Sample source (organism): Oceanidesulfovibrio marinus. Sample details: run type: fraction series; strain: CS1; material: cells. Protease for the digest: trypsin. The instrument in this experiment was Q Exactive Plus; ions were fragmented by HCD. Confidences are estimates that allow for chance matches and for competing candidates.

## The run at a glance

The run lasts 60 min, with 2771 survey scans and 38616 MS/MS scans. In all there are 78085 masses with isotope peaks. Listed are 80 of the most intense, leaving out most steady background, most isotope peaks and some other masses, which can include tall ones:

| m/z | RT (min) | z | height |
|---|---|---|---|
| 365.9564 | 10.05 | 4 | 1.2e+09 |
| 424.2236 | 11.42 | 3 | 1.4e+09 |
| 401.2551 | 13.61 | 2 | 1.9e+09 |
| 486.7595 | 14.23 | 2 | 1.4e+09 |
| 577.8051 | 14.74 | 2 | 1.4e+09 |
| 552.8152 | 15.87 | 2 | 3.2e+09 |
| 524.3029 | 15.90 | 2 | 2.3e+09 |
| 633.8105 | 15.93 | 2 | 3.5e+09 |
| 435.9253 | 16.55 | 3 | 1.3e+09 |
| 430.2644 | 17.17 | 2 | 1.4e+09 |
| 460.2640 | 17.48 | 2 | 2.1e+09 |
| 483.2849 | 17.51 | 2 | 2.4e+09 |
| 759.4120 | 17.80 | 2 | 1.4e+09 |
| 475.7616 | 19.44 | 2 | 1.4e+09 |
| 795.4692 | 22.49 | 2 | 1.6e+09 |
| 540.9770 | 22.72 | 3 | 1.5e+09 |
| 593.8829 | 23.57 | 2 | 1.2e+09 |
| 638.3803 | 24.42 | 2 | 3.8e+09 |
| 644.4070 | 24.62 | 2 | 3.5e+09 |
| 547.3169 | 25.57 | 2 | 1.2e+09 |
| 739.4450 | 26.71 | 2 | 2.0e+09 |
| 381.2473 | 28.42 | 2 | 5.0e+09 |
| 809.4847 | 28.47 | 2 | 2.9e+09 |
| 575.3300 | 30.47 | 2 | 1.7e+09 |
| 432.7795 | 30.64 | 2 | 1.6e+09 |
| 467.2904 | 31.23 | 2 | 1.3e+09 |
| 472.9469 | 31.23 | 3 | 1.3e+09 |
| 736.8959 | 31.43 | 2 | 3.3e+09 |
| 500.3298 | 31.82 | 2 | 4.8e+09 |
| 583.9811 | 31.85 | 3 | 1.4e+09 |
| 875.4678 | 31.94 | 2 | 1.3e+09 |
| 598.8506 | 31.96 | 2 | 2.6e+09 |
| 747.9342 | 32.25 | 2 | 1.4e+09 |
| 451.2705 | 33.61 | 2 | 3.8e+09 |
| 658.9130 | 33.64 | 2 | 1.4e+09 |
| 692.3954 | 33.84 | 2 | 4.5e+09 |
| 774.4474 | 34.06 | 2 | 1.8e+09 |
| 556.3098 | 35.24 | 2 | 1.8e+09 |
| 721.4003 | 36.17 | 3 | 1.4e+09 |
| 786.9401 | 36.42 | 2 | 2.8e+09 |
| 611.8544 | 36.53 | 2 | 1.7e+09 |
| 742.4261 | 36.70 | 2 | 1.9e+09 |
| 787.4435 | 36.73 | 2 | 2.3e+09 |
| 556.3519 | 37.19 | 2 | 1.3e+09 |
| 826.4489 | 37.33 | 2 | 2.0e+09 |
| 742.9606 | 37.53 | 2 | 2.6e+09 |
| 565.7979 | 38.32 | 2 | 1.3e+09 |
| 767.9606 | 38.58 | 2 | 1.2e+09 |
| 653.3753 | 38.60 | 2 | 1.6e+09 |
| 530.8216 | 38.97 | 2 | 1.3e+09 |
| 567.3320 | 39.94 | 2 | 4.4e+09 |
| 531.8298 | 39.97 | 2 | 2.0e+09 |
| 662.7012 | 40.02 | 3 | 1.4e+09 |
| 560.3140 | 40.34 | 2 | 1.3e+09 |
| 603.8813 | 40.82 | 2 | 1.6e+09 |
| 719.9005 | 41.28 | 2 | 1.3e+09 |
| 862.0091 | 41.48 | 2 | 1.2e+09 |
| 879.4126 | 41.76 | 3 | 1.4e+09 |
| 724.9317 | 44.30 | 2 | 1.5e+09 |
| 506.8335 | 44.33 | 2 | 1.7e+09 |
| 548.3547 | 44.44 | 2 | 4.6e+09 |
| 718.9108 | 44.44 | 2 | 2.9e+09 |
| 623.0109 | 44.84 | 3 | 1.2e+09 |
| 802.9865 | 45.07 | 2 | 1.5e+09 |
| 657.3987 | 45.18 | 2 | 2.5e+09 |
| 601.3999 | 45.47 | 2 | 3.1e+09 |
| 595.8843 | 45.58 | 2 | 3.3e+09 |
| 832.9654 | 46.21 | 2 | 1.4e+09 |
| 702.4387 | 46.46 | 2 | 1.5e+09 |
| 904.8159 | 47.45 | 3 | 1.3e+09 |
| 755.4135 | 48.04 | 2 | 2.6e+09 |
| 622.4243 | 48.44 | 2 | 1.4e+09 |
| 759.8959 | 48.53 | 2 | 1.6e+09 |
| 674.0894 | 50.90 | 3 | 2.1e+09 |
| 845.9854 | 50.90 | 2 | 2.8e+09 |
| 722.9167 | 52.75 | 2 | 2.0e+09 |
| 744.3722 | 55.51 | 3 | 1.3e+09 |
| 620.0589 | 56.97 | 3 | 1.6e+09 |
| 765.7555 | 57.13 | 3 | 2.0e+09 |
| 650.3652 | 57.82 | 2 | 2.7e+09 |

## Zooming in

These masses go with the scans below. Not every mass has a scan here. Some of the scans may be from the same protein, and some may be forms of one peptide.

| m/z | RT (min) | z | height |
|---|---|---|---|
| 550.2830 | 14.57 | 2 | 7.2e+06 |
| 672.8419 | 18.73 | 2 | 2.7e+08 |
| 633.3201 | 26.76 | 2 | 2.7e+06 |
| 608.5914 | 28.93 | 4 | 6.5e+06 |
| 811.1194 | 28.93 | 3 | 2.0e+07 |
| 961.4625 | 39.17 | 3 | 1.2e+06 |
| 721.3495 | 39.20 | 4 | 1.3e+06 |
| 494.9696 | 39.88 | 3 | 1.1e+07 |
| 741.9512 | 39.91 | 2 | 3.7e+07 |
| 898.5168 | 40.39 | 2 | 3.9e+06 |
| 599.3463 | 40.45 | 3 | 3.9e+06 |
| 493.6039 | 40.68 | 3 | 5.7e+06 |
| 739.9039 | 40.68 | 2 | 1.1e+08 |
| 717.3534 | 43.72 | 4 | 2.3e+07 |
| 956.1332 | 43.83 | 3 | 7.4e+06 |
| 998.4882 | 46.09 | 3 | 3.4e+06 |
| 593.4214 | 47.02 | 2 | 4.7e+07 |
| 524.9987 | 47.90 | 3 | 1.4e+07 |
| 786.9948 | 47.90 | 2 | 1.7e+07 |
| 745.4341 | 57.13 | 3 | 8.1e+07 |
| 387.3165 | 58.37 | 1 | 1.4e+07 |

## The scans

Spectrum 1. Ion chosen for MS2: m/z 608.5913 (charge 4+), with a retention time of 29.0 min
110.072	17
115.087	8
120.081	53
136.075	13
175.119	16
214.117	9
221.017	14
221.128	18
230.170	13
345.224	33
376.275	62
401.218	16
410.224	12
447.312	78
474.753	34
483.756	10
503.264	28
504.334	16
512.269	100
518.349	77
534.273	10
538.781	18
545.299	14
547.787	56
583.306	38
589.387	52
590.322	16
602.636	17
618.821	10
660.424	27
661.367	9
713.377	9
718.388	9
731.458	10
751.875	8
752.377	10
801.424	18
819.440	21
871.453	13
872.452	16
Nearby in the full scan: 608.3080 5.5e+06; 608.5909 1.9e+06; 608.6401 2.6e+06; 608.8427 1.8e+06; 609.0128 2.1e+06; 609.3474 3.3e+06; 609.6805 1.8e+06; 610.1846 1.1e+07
Fragment matches: 376.275: y1; 504.334: y2; 545.299: b6²⁺; 751.875: b11²⁺; 801.424: b12²⁺; 872.452: b14²⁺; 503.264: a3; 230.170: cleaved tag; 752.377: b11²⁺ isotope
Best candidate: [TMT6plex]-DDASNK[TMT6plex]PSGDGVAAALQK[TMT6plex] (highly likely)

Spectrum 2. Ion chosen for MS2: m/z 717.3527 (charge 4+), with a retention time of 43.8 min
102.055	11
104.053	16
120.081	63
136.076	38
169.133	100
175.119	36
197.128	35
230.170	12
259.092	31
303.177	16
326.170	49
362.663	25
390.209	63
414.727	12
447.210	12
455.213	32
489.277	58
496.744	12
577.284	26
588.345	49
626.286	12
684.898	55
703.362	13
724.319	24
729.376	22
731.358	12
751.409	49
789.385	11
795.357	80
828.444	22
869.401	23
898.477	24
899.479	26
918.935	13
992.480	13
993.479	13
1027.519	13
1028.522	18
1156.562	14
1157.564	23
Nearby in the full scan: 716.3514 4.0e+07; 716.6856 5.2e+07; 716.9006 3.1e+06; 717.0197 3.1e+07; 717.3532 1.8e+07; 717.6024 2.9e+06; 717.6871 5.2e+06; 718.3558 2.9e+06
Fragment matches: 175.119: y1; 303.177: y2; 703.362: y12²⁺; 789.385: y14²⁺; 869.401: y15²⁺; 918.935: y16²⁺; 729.376: b4; 828.444: b5; 102.055: imm(E); 104.053: imm(M); 136.076: imm(Y); 230.170: cleaved tag
Best candidate: [TMT6plex]-SEPWVMAVC[Carbamidomethyl]GDYDRDVVVNAAQR (highly likely)

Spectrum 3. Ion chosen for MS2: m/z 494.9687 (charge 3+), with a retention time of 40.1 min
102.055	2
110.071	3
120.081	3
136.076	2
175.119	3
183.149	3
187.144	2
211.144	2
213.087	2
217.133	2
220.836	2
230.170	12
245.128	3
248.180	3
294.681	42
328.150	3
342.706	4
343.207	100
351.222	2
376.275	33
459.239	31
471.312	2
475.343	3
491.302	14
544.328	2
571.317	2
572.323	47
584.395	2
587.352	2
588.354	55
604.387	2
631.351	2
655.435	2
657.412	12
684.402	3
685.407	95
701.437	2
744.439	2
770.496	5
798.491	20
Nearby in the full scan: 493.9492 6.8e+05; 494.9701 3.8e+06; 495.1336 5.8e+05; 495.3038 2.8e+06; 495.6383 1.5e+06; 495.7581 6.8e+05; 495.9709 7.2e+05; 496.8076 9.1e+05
Fragment matches: 376.275: y1; 491.302: y2; 588.354: y3; 294.681: y3²⁺; 343.207: y4²⁺; 459.239: b3; 572.323: b4; 685.407: b5; 798.491: b6; 544.328: a4; 657.412: a5; 770.496: a6; 183.149: LP-CO internal; 211.144: LP internal; 213.087: PD internal; 230.170: cleaved tag
Best candidate: [TMT6plex]-GGDLLLPPDK[TMT6plex] (almost certain)

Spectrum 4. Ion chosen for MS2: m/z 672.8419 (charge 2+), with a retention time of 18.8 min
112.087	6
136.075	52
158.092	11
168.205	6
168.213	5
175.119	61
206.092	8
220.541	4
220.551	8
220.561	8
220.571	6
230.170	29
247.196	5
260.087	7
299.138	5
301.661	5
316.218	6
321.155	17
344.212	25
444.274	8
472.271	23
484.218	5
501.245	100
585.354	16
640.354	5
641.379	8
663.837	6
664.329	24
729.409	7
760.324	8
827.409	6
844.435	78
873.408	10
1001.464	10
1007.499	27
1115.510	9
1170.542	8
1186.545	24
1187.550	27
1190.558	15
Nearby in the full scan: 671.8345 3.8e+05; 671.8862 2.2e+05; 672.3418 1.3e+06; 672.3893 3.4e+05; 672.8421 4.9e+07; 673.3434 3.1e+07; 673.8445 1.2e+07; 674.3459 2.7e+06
Fragment matches: 175.119: y1; 501.245: y3; 760.324: y6; 873.408: y7; 1001.464: y8; 344.212: b1; 472.271: b2; 585.354: b3; 729.409: b5; 844.435: b6; 1007.499: b7; 158.092: y1-NH3; 321.155: y2-NH3; 484.218: y3-NH3; 827.409: b6-NH3; 316.218: a1; 444.274: a2; 663.837: p-H2O²⁺; 664.329: p-NH3²⁺; 260.087: SGD internal; 112.087: imm(R-NH3); 136.075: imm(Y); 230.170: cleaved tag
Best candidate: [TMT6plex]-NQLSGDYYR (almost certain)

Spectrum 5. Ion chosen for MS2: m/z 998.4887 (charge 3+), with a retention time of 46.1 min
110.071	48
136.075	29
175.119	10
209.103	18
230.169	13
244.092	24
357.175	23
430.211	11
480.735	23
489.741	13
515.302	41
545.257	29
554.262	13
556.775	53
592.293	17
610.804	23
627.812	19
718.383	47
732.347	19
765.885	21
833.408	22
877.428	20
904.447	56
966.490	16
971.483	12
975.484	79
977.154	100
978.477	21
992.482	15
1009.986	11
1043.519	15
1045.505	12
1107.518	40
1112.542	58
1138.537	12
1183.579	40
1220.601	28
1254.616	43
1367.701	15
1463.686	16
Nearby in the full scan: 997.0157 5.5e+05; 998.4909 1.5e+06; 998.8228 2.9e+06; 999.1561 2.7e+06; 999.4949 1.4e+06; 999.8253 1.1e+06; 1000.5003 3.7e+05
Fragment matches: 175.119: y1; 718.383: y7; 833.408: y8; 904.447: y9; 975.484: y10; 1112.542: y11; 556.775: y11²⁺; 1183.579: y12; 592.293: y12²⁺; 1254.616: y13; 627.812: y13²⁺; 1367.701: y14; 765.885: y15²⁺; 515.302: b3; 877.428: b7; 978.477: b8; 1107.518: b9; 1220.601: b10; 1463.686: b12; 1009.986: b17²⁺; 1045.505: b18²⁺; 1138.537: b20²⁺; 1043.519: b9-CH4SO; 977.154: p-CH4SO³⁺; 992.482: p-H2O³⁺; 209.103: AH internal; 244.092: QD internal; 357.175: IQD internal; 110.071: imm(H); 136.075: imm(Y); 230.169: cleaved tag
Best candidate: [TMT6plex]-GIDGM[Oxidation]SATEIQDYLAAHAADLNTSAGR (almost certain)

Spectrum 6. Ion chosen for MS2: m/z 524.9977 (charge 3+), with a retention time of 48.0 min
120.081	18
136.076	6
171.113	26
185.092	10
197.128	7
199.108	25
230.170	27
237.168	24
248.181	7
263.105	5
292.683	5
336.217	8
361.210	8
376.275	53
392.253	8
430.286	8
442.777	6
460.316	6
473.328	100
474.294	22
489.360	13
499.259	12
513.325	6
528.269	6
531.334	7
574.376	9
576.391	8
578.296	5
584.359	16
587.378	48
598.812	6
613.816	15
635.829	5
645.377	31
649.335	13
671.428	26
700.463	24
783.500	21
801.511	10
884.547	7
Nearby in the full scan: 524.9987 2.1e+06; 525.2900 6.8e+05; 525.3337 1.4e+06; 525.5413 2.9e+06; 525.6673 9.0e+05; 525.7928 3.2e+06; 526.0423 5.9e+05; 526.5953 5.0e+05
Fragment matches: 376.275: y1; 473.328: y2; 237.168: y2²⁺; 574.376: y3; 671.428: y4; 336.217: y4²⁺; 361.210: b1; 474.294: b2; 587.378: b3; 700.463: b4; 801.511: b5; 783.500: b5-H2O; 884.547: b6-H2O; 171.113: TP-CO internal; 199.108: TP internal; 230.170: cleaved tag
Best candidate: [TMT6plex]-MILLTTPTPK[TMT6plex] (almost certain)

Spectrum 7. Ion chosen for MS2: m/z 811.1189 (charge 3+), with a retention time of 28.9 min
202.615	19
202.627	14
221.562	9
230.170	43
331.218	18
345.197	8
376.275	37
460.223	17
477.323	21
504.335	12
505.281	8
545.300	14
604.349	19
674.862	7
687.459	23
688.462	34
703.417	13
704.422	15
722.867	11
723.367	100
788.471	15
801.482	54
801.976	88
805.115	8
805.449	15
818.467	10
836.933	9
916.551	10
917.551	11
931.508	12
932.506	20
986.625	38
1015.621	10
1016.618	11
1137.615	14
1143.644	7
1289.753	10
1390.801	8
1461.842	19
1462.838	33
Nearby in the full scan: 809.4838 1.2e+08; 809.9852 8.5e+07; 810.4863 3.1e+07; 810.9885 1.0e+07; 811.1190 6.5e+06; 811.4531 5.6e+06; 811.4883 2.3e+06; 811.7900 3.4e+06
The same neutral mass as scan 1, in a different charge state and at about the same time. Shared peaks include scan 1's b6²⁺, y1 and y2.
Fragment matches: 376.275: y1; 504.335: y2; 688.462: y4; 986.625: y8; 345.197: b1; 460.223: b2; 545.300: b6²⁺; 723.367: b10²⁺; 836.933: b13²⁺; 805.115: p-H2O³⁺; 805.449: p-NH3³⁺; 230.170: cleaved tag
Best candidate: [TMT6plex]-DDASNK[TMT6plex]PSGDGVAAALQK[TMT6plex] (highly likely)

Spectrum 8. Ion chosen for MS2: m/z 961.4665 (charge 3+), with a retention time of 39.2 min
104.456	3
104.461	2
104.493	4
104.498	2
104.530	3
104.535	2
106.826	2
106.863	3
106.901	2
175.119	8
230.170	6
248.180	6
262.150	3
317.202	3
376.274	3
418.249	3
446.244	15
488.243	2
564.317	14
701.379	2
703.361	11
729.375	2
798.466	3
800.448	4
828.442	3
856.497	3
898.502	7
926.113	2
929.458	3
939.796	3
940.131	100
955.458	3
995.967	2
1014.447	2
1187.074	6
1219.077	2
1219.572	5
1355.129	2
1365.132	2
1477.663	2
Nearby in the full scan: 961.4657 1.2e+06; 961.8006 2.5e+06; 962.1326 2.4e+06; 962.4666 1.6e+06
Relative to scan 2, this peptide measures about 16.00 Da heavier. The peaks in common include that scan's b4, b5, y1 and y12²⁺.
Fragment matches: 175.119: y1; 856.497: y8; 564.317: y10²⁺; 703.361: y12²⁺; 1219.077: y21²⁺; 317.202: b1; 446.244: b2; 729.375: b4; 828.442: b5; 1477.663: b11; 1219.572: b19²⁺; 1187.074: y21-CH4SO²⁺; 418.249: a2; 701.379: a4; 800.448: a5; 940.131: p-CH4SO³⁺; 955.458: p-H2O³⁺; 230.170: cleaved tag
Best candidate: [TMT6plex]-SEPWVM[Oxidation]AVC[Carbamidomethyl]GDYDRDVVVNAAQR (highly likely)

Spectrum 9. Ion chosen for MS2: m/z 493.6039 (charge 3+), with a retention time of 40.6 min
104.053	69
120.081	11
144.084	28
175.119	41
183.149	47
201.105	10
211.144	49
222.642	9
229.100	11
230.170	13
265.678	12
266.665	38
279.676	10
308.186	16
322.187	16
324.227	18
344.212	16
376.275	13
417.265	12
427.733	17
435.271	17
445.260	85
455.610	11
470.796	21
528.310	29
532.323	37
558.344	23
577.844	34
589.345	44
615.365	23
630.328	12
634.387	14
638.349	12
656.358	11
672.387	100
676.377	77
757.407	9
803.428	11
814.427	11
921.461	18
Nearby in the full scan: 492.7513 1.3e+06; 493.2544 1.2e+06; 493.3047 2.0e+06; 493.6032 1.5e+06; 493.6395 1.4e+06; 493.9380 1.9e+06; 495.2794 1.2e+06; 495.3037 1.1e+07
Fragment matches: 175.119: y1; 322.187: y2; 435.271: y3; 532.323: y4; 266.665: y4²⁺; 589.345: y5; 676.377: y6; 921.461: y9; 344.212: b1; 445.260: b2; 558.344: b3; 615.365: b4; 672.387: b5; 803.428: b6; 417.265: a2; 183.149: PL-CO internal; 211.144: PL internal; 104.053: imm(M); 120.081: imm(F); 230.170: cleaved tag
Best candidate: [TMT6plex]-NTLGGMSGPLFR (almost certain)

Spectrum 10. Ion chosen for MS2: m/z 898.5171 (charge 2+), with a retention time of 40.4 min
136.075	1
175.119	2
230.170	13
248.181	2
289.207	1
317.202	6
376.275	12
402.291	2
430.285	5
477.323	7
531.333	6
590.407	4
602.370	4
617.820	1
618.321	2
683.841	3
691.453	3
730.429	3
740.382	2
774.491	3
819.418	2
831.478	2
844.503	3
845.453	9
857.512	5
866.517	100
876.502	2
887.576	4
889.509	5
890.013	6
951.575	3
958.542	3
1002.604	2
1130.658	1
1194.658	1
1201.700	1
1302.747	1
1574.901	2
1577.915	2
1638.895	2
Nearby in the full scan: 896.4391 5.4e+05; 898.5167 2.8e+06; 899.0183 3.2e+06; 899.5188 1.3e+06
Fragment matches: 376.275: y1; 477.323: y2; 590.407: y3; 691.453: y4; 951.575: y6; 1194.658: y8; 317.202: b1; 430.285: b2; 531.333: b3; 602.370: b4; 730.429: b5; 845.453: b6; 958.542: b7; 774.491: y5-CH4SO; 887.576: y6-CH4SO; 1002.604: y7-CH4SO; 1130.658: y8-CH4SO; 1201.700: y9-CH4SO; 1302.747: y10-CH4SO; 289.207: a1; 402.291: a2; 866.517: p-CH4SO²⁺; 889.509: p-H2O²⁺; 230.170: cleaved tag; 890.013: p-H2O²⁺ isotope
Best candidate: [TMT6plex]-SLTAQDLM[Oxidation]TLTK[TMT6plex] (almost certain)

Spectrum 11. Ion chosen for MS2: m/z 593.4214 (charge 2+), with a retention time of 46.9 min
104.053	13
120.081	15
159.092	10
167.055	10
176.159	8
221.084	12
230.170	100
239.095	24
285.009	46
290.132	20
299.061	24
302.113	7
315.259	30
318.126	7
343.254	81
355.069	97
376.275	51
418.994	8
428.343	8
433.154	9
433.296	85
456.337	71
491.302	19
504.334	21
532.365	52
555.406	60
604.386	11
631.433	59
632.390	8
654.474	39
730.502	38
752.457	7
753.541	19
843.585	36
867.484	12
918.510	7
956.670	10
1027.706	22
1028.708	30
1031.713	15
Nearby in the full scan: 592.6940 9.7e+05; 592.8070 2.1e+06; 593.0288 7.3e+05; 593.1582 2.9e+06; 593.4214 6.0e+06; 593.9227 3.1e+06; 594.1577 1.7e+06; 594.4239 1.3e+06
Fragment matches: 376.275: y1; 433.296: y2; 532.365: y3; 631.433: y4; 730.502: y5; 843.585: y6; 343.254: b1; 456.337: b2; 555.406: b3; 654.474: b4; 753.541: b5; 315.259: a1; 428.343: a2; 230.170: cleaved tag
Best candidate: [TMT6plex]-LLVVVGK[TMT6plex] (almost certain)

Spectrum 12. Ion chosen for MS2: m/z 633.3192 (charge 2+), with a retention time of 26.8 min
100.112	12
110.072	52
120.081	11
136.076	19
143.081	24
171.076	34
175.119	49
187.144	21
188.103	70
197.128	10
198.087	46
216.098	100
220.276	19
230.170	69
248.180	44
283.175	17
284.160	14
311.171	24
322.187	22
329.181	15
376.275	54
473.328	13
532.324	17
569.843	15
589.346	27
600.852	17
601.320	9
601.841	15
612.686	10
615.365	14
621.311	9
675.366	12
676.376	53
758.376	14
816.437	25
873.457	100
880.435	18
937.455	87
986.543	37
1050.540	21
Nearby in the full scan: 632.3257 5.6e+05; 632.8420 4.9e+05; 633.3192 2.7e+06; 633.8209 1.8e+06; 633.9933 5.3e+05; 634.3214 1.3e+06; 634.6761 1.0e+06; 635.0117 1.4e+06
Against scan 9, this peptide measures about 213.17 Da lighter. The peaks in common include scan 9's y1, y2, y4, y5 and y6.
Fragment matches: 175.119: y1; 322.187: y2; 532.324: y4; 589.346: y5; 676.376: y6; 880.435: y8; 937.455: y9; 1050.540: y10; 216.098: b2; 329.181: b3; 816.437: y8-CH4SO; 873.457: y9-CH4SO; 986.543: y10-CH4SO; 198.087: b2-H2O; 311.171: b3-H2O; 188.103: a2; 601.320: p-CH4SO²⁺; 120.081: imm(F)
Best candidate: NTLGGM[Oxidation]SGPLFR (almost certain)

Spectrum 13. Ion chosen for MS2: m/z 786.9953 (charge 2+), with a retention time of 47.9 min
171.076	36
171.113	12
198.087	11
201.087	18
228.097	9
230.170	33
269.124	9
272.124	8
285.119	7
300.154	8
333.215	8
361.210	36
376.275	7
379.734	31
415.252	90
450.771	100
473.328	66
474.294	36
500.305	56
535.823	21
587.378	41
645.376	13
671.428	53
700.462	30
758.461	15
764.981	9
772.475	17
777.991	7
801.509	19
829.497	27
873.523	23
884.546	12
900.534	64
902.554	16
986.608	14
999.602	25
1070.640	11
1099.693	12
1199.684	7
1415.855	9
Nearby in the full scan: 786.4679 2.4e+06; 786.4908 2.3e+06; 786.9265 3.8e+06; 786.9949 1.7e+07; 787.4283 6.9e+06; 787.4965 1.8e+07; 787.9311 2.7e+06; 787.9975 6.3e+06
Same neutral mass as scan 6, at another charge and at about the same time. The peaks in common include scan 6's b1, b2, b3, b4, b5, y1, y2 and y4.
Fragment matches: 376.275: y1; 473.328: y2; 671.428: y4; 772.475: y5; 873.523: y6; 986.608: y7; 1099.693: y8; 361.210: b1; 474.294: b2; 587.378: b3; 700.462: b4; 801.509: b5; 902.554: b6; 999.602: b7; 884.546: b6-H2O; 333.215: a1; 777.991: p-H2O²⁺; 300.154: TTP internal; 230.170: cleaved tag
Best candidate: [TMT6plex]-MILLTTPTPK[TMT6plex] (almost certain)

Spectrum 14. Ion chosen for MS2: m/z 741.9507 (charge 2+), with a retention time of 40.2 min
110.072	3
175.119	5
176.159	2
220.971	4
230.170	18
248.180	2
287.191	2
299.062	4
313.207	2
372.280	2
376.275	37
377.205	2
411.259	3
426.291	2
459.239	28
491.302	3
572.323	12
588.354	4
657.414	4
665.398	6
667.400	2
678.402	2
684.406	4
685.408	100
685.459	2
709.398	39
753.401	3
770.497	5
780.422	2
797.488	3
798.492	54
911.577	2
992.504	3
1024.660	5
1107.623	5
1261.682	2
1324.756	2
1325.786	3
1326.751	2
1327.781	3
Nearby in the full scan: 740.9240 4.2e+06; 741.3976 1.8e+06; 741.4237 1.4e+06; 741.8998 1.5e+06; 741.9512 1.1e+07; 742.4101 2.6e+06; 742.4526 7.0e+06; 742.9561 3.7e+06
The same neutral mass as scan 3, at another charge and at about the same time. The peaks in common include scan 3's b3, b4, b5, b6, y1, y2 and y3.
Fragment matches: 376.275: y1; 491.302: y2; 588.354: y3; 911.577: y6; 1024.660: y7; 287.191: b1; 459.239: b3; 572.323: b4; 685.408: b5; 798.492: b6; 1107.623: b9; 667.400: b5-H2O; 657.414: a5; 770.497: a6; 230.170: cleaved tag
Best candidate: [TMT6plex]-GGDLLLPPDK[TMT6plex] (almost certain)

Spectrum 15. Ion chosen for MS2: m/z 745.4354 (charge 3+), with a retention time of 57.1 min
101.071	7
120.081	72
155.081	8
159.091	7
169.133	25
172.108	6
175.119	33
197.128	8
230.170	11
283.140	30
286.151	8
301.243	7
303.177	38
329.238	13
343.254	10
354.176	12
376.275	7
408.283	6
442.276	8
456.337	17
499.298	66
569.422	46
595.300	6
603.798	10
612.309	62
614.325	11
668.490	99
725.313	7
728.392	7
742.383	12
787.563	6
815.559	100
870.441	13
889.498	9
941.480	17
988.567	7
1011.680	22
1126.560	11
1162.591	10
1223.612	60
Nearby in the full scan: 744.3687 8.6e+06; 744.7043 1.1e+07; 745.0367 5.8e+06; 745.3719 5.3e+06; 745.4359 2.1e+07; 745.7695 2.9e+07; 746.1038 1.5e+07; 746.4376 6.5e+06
Fragment matches: 175.119: y1; 442.276: y4; 499.298: y5; 614.325: y6; 742.383: y7; 870.441: y8; 941.480: y9; 1126.560: y11; 1223.612: y12; 612.309: y12²⁺; 343.254: b1; 456.337: b2; 569.422: b3; 668.490: b4; 815.559: b5; 1011.680: b7; 603.798: y12-NH3²⁺; 787.563: a5; 155.081: PG internal; 169.133: PV-CO internal; 197.128: PV internal; 283.140: PGQ internal; 354.176: PGQA internal; 101.071: imm(Q); 120.081: imm(F); 230.170: cleaved tag
Best candidate: [TMT6plex]-LLLVFPVPGQAQQDGPGLR (almost certain)

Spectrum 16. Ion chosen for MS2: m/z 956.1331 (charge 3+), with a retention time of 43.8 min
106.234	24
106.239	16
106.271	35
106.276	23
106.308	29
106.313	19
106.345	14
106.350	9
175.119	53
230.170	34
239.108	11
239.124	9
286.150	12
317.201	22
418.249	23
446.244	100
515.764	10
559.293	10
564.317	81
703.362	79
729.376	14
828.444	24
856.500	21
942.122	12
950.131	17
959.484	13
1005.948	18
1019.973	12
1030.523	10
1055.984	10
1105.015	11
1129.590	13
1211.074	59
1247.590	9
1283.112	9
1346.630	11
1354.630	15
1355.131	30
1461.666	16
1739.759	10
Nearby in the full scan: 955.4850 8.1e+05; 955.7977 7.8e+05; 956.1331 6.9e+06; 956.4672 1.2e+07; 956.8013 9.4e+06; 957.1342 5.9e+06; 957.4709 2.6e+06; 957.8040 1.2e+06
Same neutral mass as scan 2, in a different charge state and at about the same time. The peaks in common include that scan's b4, b5, y1 and y12²⁺.
Fragment matches: 175.119: y1; 559.293: y5; 856.500: y8; 564.317: y10²⁺; 703.362: y12²⁺; 1019.973: y18²⁺; 1211.074: y21²⁺; 317.201: b1; 446.244: b2; 729.376: b4; 828.444: b5; 959.484: b6; 1030.523: b7; 1129.590: b8; 1346.630: b10; 1461.666: b11; 1739.759: b13; 1005.948: b15²⁺; 1105.015: b17²⁺; 286.150: y2-NH3; 418.249: a2; 950.131: p-H2O³⁺; 230.170: cleaved tag
Best candidate: [TMT6plex]-SEPWVMAVC[Carbamidomethyl]GDYDRDVVVNAAQR (almost certain)

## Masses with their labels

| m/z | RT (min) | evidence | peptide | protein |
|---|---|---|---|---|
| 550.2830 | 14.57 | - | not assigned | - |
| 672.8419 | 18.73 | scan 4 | [TMT6plex]-NQLSGDYYR | Insulinase family protein (A0ABX6NDZ7) |
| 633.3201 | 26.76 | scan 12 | NTLGGM[Oxidation]SGPLFR | Insulinase family protein (A0ABX6NDZ7) |
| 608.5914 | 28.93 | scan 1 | [TMT6plex]-DDASNK[TMT6plex]PSGDGVAAALQK[TMT6plex] | Insulinase family protein (A0ABX6NDZ7) |
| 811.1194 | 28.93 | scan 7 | [TMT6plex]-DDASNK[TMT6plex]PSGDGVAAALQK[TMT6plex] | Insulinase family protein (A0ABX6NDZ7) |
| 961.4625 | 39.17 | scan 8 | [TMT6plex]-SEPWVM[Oxidation]AVC[Carbamidomethyl]GDYDRDVVVNAAQR | Insulinase family protein (A0ABX6NDZ7) |
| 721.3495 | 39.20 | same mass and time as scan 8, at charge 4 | [TMT6plex]-SEPWVM[Oxidation]AVC[Carbamidomethyl]GDYDRDVVVNAAQR | Insulinase family protein (A0ABX6NDZ7) |
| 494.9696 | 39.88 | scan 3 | [TMT6plex]-GGDLLLPPDK[TMT6plex] | Insulinase family protein (A0ABX6NDZ7) |
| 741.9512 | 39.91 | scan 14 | [TMT6plex]-GGDLLLPPDK[TMT6plex] | Insulinase family protein (A0ABX6NDZ7) |
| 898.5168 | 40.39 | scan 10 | [TMT6plex]-SLTAQDLM[Oxidation]TLTK[TMT6plex] | Insulinase family protein (A0ABX6NDZ7) |
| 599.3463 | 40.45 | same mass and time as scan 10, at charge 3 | [TMT6plex]-SLTAQDLM[Oxidation]TLTK[TMT6plex] | Insulinase family protein (A0ABX6NDZ7) |
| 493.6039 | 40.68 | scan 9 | [TMT6plex]-NTLGGMSGPLFR | Insulinase family protein (A0ABX6NDZ7) |
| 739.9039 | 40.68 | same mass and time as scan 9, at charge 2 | [TMT6plex]-NTLGGMSGPLFR | Insulinase family protein (A0ABX6NDZ7) |
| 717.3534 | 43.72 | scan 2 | [TMT6plex]-SEPWVMAVC[Carbamidomethyl]GDYDRDVVVNAAQR | Insulinase family protein (A0ABX6NDZ7) |
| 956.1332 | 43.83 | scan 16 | [TMT6plex]-SEPWVMAVC[Carbamidomethyl]GDYDRDVVVNAAQR | Insulinase family protein (A0ABX6NDZ7) |
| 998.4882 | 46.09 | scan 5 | [TMT6plex]-GIDGM[Oxidation]SATEIQDYLAAHAADLNTSAGR | Insulinase family protein (A0ABX6NDZ7) |
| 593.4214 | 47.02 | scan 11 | [TMT6plex]-LLVVVGK[TMT6plex] | Insulinase family protein (A0ABX6NDZ7) |
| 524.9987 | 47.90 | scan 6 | [TMT6plex]-MILLTTPTPK[TMT6plex] | Insulinase family protein (A0ABX6NDZ7) |
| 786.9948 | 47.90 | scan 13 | [TMT6plex]-MILLTTPTPK[TMT6plex] | Insulinase family protein (A0ABX6NDZ7) |
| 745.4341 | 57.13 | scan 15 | [TMT6plex]-LLLVFPVPGQAQQDGPGLR | Insulinase family protein (A0ABX6NDZ7) |
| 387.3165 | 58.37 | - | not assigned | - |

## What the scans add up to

- Scans 1, 2, 3, 4, 5, 6, 7, 8, 9, 10, 11, 12, 13, 14, 15 and 16: 10 peptides of Insulinase family protein (E8L03_07705, A0ABX6NDZ7). These scans cover residues 15-24, 218-224, 450-467, 528-537, 551-577, 676-698, 735-753, 757-768, 833-841 and 875-886 of its 901 residues.